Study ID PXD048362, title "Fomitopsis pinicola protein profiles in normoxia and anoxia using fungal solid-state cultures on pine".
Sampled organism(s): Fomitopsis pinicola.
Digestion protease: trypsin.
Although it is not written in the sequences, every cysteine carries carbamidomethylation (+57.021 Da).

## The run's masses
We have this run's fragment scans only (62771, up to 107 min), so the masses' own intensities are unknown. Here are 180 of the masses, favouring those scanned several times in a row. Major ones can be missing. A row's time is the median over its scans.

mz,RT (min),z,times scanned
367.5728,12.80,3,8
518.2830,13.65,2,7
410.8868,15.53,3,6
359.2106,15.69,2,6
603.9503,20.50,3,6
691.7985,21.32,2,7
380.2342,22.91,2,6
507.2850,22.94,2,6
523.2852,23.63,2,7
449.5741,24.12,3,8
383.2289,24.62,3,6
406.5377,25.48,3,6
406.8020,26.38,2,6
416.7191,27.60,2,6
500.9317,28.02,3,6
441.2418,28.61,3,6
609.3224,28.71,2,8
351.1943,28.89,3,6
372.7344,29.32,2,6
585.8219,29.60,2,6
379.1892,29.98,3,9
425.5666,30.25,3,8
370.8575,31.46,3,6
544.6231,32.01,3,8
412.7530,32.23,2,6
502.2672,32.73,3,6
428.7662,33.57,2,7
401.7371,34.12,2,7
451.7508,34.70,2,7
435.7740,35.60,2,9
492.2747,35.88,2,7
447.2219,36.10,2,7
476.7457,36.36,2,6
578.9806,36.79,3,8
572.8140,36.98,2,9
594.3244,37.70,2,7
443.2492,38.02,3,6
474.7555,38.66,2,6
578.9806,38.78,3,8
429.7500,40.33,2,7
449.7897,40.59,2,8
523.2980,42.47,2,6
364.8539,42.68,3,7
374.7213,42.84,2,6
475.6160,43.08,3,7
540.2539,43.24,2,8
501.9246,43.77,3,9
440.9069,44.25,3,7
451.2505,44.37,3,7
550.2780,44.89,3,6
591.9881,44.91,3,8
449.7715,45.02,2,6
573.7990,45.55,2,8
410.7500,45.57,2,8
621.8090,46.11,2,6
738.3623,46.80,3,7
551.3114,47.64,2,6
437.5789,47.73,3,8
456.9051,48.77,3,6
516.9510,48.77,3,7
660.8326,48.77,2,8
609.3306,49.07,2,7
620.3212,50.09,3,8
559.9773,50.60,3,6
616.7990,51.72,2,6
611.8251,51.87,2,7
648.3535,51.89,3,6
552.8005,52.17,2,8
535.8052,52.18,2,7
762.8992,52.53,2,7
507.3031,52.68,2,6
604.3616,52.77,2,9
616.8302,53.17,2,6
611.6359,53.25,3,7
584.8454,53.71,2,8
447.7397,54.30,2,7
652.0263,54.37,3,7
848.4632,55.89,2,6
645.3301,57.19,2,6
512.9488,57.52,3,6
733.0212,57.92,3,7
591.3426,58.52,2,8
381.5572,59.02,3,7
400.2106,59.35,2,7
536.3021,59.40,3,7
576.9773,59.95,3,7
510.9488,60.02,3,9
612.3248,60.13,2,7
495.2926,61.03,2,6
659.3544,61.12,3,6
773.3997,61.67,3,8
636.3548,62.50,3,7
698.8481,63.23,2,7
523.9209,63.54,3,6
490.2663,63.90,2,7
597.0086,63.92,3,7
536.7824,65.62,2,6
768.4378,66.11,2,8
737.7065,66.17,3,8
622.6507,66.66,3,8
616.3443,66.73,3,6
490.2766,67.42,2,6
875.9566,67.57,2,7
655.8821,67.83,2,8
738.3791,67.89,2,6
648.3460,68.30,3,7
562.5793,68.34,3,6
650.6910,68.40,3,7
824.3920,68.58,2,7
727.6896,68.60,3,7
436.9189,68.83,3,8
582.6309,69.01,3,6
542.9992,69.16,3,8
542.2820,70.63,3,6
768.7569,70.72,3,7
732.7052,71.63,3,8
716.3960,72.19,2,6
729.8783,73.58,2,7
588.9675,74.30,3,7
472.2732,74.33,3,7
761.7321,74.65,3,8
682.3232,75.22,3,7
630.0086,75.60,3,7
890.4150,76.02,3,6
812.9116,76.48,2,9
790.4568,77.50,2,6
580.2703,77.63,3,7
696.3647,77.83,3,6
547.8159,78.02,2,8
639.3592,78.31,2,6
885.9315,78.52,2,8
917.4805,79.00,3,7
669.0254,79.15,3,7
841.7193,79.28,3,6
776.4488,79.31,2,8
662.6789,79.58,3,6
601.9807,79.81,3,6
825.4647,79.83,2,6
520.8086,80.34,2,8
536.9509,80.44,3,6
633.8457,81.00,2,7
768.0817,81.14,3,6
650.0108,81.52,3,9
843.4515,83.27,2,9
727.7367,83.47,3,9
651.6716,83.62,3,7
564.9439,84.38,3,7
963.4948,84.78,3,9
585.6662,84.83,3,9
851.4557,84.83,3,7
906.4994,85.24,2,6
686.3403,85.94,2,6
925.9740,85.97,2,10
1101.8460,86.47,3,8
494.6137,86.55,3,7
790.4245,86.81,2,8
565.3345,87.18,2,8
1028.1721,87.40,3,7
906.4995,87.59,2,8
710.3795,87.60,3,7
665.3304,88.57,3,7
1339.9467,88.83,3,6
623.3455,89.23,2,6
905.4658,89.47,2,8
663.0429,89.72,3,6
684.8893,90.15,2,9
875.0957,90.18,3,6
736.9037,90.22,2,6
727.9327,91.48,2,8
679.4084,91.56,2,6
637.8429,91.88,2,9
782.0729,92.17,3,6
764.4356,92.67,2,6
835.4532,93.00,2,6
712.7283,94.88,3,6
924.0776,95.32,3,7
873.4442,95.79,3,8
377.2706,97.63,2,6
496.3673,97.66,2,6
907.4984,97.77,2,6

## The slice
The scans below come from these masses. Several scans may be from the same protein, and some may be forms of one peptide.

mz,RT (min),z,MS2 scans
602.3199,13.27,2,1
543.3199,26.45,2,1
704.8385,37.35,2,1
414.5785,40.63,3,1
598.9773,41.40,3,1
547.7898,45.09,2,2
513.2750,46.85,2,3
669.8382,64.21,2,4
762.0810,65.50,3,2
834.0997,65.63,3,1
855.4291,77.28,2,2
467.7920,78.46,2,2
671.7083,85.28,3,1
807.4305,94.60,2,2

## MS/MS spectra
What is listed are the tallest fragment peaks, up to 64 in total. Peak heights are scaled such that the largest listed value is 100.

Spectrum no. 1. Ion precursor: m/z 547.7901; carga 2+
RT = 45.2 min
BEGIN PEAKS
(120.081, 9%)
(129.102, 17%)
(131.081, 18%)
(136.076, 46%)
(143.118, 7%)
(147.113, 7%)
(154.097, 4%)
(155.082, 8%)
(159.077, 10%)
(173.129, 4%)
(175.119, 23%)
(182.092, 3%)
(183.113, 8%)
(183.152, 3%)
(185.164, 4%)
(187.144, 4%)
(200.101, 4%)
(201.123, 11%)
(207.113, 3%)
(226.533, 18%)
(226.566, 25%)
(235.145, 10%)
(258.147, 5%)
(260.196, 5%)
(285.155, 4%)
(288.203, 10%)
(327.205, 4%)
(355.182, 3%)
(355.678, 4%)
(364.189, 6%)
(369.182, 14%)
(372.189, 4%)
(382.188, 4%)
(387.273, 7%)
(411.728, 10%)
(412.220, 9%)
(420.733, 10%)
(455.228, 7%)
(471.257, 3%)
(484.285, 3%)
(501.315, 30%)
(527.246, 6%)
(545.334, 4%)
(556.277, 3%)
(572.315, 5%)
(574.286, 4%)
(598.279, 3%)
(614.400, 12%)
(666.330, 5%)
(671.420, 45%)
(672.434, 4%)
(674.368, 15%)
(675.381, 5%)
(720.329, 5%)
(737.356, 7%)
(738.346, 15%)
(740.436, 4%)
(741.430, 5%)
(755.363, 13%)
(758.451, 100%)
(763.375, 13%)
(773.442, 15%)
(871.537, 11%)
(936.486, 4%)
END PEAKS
Peak identities: y1 (147.11); y2 (260.20); y5 (545.33); y6 (674.37); y7 (773.44); b2 (159.08); y1-H2O (129.10); a2 (131.08); Imm-Y (136.08)
Likeliest peptide: SAYVEGDILK (confidence 99%)
Likely co-fragmented peptide: QATKDAGTISGLNVLR (3+), giving y1 (175.12); b2 (200.10); y2 (288.20); y3 (387.27); y4 (501.32); y5 (614.40); y6 (671.42); y7 (758.45); y8 (871.54)

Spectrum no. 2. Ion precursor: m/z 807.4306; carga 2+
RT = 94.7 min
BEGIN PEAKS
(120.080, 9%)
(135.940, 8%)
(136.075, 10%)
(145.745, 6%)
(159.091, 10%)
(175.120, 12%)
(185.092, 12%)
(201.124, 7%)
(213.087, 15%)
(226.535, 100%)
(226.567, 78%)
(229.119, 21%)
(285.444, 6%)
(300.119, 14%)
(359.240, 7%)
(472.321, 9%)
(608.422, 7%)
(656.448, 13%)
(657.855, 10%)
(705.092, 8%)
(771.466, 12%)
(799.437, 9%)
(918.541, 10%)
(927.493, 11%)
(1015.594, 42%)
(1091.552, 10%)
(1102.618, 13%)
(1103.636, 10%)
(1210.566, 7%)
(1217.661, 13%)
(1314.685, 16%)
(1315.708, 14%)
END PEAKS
Peak identities: y1 (175.12); y3 (359.24); y4 (472.32); y6 (656.45); y7 (771.47); y8 (918.54); y9 (1015.59); y10 (1102.62); y11 (1217.66); y12 (1314.69); y12(2+) (657.86); b2 (229.12); a2 (201.12); int(PDS) (300.12); Imm-F (120.08)
Likeliest peptide: LDAPDSPFDAIILAR (confidence 99%)

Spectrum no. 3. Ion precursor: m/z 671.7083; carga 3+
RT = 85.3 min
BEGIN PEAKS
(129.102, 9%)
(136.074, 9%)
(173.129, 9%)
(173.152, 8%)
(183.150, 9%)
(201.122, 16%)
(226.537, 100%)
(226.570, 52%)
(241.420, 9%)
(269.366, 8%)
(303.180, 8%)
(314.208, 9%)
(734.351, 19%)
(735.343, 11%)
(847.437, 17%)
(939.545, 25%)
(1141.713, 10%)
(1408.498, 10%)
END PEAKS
Peak identities: y6 (734.35); y7 (847.44); b9 (939.55); y1-H2O (129.10)
Likeliest peptide: LKDILGALDVQLSEEEIK (confidence 60%)

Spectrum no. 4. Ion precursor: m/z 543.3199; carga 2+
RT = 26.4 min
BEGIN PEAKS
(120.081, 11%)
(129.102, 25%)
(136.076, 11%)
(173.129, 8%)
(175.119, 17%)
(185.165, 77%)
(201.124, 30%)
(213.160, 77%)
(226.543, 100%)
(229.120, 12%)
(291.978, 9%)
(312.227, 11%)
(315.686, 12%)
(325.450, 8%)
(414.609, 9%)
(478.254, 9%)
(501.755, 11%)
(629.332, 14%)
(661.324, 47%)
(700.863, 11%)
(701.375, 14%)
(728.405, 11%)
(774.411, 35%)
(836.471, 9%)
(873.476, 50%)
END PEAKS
Peak identities: y7 (661.32); y8 (774.41); y9 (873.48); b2 (213.16); b3 (312.23); y1-H2O (129.10); a2 (185.17)
Likeliest peptide: IVVIGNQSAGK (confidence 90%)

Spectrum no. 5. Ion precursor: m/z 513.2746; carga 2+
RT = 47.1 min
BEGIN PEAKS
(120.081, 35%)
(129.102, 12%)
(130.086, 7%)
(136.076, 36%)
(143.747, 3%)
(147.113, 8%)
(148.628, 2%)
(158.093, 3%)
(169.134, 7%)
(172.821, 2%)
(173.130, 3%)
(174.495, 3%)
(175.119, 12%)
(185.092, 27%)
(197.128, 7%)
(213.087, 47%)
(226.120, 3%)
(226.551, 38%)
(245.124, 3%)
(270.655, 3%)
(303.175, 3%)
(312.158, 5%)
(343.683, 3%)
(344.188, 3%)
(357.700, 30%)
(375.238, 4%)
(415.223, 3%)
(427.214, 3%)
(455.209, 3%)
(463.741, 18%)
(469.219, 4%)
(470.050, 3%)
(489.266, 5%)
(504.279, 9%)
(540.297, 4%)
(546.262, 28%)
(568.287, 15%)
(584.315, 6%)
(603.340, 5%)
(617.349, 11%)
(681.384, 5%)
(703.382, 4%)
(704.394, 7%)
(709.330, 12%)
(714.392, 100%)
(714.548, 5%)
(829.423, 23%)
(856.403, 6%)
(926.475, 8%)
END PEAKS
Peak identities: y1 (147.11); y6 (617.35); y7 (714.39); y7(2+) (357.70); y8 (829.42); y9 (926.48); y9(2+) (463.74); b2 (197.13); b3 (312.16); y1-H2O (129.10); y1-NH3 (130.09); a2 (169.13); int(PGA) (226.12); int(PGAWG) (469.22); int(PGAWGV) (568.29)
Likeliest peptide: VPDPGAWGVK (confidence 99%)
Likely co-fragmented peptide: ALRDQFTTVELSR (3+), giving y1 (175.12); y3 (375.24); y4 (504.28); b5 (584.32); y6 (704.39)

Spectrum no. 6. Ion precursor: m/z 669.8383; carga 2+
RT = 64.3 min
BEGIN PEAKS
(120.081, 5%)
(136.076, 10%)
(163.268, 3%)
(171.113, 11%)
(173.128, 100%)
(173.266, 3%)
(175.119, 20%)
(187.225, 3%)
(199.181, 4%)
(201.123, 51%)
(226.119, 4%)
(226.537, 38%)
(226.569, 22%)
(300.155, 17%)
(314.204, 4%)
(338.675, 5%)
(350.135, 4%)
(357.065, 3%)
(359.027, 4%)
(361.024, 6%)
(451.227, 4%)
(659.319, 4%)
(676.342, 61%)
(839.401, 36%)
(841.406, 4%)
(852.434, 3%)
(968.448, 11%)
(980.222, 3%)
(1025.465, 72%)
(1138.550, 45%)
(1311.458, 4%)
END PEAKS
Peak identities: y1 (175.12); y8 (1025.47); y9 (1138.55); b2 (201.12); b3 (314.20); a2 (173.13); Imm-F (120.08)
Likeliest peptide: LSLFSTEEWAR (confidence 35%)

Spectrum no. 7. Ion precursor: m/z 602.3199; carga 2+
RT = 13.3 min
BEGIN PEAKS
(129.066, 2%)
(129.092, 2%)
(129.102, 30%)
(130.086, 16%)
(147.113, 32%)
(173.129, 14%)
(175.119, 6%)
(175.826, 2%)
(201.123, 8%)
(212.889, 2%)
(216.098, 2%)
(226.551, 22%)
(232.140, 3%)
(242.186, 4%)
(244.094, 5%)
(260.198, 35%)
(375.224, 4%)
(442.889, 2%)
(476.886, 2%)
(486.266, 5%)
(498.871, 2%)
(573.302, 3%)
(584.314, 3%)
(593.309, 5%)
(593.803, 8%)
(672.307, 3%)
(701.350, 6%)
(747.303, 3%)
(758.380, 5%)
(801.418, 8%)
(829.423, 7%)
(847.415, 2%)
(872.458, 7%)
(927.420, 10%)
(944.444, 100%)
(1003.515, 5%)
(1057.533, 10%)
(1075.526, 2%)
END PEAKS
Peak identities: y1 (147.11); y2 (260.20); y3 (375.22); y8 (847.42); b4 (486.27); b5 (573.30); b6 (701.35); b7 (758.38); b8 (829.42); b9 (944.44); b10 (1057.53); y1-H2O (129.10); y1-NH3 (130.09); y2-H2O (242.19); b9-NH3 (927.42); a8 (801.42); precursor-H2O(2+) (593.31); precursor-NH3(2+) (593.80); int(GA) (129.07); int(LS-CO) (173.13); int(LS) (201.12); int(SQ) (216.10); int(GAD) (244.09)
Likeliest peptide: RLSESQGADLK (confidence 99%)

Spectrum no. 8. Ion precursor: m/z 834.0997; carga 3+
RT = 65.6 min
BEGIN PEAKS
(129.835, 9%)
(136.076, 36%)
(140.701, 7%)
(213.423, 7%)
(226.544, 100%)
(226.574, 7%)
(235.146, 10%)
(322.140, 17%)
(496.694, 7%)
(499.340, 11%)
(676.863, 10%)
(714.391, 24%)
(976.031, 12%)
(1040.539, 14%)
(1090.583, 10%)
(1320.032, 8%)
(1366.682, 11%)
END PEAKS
Peak identities: y7 (714.39); y18(2+) (976.03); y19(2+) (1040.54); b3 (322.14); Imm-Y (136.08)
Likeliest peptide: SAYVEGDILKNERVPDPGAWGVK (confidence 60%)

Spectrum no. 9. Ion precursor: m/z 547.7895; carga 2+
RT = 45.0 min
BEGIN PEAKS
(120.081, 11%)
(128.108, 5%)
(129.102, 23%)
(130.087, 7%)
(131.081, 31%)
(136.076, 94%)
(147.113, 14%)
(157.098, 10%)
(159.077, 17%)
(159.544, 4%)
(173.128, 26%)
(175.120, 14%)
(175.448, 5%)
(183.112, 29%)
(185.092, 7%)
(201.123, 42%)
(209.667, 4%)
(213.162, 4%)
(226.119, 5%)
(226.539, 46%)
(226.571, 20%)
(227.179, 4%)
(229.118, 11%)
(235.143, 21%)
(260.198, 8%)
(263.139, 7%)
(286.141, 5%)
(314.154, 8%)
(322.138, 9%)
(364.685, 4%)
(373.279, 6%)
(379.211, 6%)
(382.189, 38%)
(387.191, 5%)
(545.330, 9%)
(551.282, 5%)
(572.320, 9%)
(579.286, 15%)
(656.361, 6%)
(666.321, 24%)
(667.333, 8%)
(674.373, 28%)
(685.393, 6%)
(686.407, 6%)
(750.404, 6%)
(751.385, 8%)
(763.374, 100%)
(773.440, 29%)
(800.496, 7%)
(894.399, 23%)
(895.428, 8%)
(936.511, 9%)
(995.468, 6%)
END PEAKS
Same precursor as scan 1 and at about the same time. Shared peaks include scan 1's b2, y1, y2, y5, y6 and y7.
Peak identities: y1 (147.11); y2 (260.20); y3 (373.28); y5 (545.33); y6 (674.37); y7 (773.44); y8 (936.51); b2 (159.08); b3 (322.14); y1-H2O (129.10); y1-NH3 (130.09); y6-H2O (656.36); a2 (131.08); int(VEG) (286.14); Imm-Y (136.08)
Likeliest peptide: SAYVEGDILK (confidence 99%)
Likely co-fragmented peptide: VTMPSAEFGR (2+), giving y1 (175.12); b2 (201.12); y3 (379.21); y5 (579.29); y6 (666.32); y7 (763.37); y9 (995.47)

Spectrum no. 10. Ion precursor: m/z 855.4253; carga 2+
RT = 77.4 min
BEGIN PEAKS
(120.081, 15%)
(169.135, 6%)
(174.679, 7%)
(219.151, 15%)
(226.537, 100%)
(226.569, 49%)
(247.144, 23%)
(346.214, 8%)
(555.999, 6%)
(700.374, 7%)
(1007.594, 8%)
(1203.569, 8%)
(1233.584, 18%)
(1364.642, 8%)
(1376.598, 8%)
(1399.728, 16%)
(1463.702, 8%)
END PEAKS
Peak identities: y11 (1233.58); y12 (1364.64); y13 (1463.70); b2 (247.14); b3 (346.21); a2 (219.15); Imm-F (120.08)
Likeliest peptide: FVVMTDSELSELSPR (confidence 60%)

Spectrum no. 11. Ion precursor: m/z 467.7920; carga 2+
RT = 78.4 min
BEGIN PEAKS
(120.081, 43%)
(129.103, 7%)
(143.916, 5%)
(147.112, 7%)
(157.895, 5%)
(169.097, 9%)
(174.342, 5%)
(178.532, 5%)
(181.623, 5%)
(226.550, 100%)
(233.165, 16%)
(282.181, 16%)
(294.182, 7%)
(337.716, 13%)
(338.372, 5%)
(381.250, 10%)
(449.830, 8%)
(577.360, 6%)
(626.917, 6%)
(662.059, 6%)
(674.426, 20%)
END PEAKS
Peak identities: y1 (147.11); y2 (294.18); y6 (674.43); y6(2+) (337.72); y1-H2O (129.10); a2 (233.17); int(PAL) (282.18); int(PALV) (381.25); Imm-F (120.08)
Likeliest peptide: LFPALVFK (confidence 85%)

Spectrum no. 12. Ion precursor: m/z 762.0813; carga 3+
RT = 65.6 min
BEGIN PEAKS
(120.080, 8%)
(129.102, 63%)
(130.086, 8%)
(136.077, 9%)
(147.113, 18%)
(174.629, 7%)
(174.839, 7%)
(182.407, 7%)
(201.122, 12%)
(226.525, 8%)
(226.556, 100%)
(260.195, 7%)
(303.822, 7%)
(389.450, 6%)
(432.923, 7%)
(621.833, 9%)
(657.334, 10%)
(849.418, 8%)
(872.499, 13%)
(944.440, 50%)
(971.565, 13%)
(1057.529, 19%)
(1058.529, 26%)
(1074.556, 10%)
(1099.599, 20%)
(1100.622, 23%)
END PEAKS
Against scan 7, this peptide measures about 1080.60 Da heavier. Shared peaks include scan 7's b9, b10, y1 and y2.
Peak identities: y1 (147.11); y2 (260.20); y9 (872.50); y10 (971.57); y12 (1099.60); b9 (944.44); b10 (1057.53); b12(2+) (621.83); b13(2+) (657.33); y1-H2O (129.10); y1-NH3 (130.09)
Likeliest peptide: RLSESQGADLKGAVEQAAAAALK (confidence 90%)

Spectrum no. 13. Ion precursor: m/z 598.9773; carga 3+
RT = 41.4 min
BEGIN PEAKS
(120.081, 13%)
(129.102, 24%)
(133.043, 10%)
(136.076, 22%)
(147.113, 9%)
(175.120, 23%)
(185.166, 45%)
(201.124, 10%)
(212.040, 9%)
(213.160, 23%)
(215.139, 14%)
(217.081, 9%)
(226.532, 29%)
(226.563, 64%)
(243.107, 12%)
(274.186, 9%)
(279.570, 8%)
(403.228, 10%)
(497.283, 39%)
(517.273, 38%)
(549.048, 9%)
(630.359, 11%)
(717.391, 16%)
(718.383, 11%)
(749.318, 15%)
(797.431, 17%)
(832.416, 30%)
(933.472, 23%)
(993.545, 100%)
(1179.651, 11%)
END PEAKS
Peak identities: y1 (175.12); y7 (797.43); y9 (993.55); y9(2+) (497.28); y11 (1179.65); b2 (213.16); a2 (185.17); Imm-C(cam) (133.04)
Likeliest peptide: VLEGGCSVPVGVHSELR (confidence 90%)

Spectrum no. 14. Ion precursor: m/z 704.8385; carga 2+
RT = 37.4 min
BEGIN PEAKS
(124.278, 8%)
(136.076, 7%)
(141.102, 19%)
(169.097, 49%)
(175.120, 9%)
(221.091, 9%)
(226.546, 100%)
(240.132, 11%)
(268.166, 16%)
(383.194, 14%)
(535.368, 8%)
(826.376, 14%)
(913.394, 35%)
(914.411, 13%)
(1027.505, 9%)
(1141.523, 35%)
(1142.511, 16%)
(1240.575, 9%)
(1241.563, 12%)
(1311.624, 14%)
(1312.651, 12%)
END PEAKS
Peak identities: y1 (175.12); y7 (826.38); y8 (913.39); y10 (1141.52); y11 (1240.58); y12 (1311.62); b2 (169.10); b3 (268.17); b4 (383.19); a2 (141.10); Imm-Y (136.08)
Likeliest peptide: PAVDLSSENSYAR (confidence 99%)

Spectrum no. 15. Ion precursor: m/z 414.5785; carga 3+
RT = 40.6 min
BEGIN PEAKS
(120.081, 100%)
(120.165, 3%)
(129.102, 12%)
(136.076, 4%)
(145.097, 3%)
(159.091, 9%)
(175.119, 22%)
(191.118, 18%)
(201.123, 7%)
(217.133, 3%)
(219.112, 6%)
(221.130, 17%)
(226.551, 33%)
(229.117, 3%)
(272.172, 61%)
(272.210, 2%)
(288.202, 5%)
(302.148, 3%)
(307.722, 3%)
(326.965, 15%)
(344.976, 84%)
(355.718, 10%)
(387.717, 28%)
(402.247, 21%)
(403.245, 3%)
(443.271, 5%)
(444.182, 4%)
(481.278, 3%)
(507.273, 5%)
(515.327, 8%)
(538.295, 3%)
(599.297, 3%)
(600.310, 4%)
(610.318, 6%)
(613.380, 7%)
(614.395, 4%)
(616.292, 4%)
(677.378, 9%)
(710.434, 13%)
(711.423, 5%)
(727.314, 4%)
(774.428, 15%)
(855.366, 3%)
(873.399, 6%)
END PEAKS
Peak identities: nothing assigned
Likeliest peptide: unassigned

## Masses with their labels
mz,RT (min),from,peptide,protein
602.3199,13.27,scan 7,RLSESQGADLK,Dihydroxyacetone kinase (S8FHL0)
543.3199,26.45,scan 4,IVVIGNQSAGK,GED domain-containing protein (S8F281)
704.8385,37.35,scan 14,PAVDLSSENSYAR,GED domain-containing protein (S8F281)
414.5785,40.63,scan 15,unlabelled,-
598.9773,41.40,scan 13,VLEGGCSVPVGVHSELR,Porphobilinogen deaminase (S8FAZ3)
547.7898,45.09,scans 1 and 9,SAYVEGDILK,Dihydroxyacetone kinase (S8FHL0)
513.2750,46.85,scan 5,VPDPGAWGVK,Dihydroxyacetone kinase (S8FHL0)
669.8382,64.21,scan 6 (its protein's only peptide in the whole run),LSLFSTEEWAR (only a guess),"Amidohydrolase-related domain-containing protein (S8EQM6), if the peptide is right (rests on one peptide)"
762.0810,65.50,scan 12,RLSESQGADLKGAVEQAAAAALK,Dihydroxyacetone kinase (S8FHL0)
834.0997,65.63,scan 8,SAYVEGDILKNERVPDPGAWGVK (uncertain),"Dihydroxyacetone kinase (S8FHL0), if the peptide is right"
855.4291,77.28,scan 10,FVVMTDSELSELSPR (uncertain),"GED domain-containing protein (S8F281), if the peptide is right"
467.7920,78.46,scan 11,LFPALVFK,Porphobilinogen deaminase (S8FAZ3)
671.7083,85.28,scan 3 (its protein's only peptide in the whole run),LKDILGALDVQLSEEEIK (uncertain),"Aldo/keto reductase (A0A165N9G2), if the peptide is right (rests on one peptide)"
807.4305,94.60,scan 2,LDAPDSPFDAIILAR,Porphobilinogen deaminase (S8FAZ3)

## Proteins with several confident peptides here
- Scans 1, 5, 7, 9 and 12: 4 peptides of Dihydroxyacetone kinase (FOMPIDRAFT_1023465, S8FHL0, Fomitopsis schrenkii). These scans cover residues 531-553, 564-573 and 577-586 of its 596 residues. Scan 8 may belong here too.
- Scans 2, 11 and 13: 3 peptides of Porphobilinogen deaminase (FOMPIDRAFT_1093440, S8FAZ3, Fomitopsis schrenkii). These scans cover residues 150-157, 170-184 and 250-266 of its 340 residues.
- Scans 4 and 14: 2 peptides of GED domain-containing protein (FOMPIDRAFT_1043404, S8F281, Fomitopsis schrenkii). These scans cover residues 2-14 and 40-50 of its 913 residues. Scan 10 may belong here too.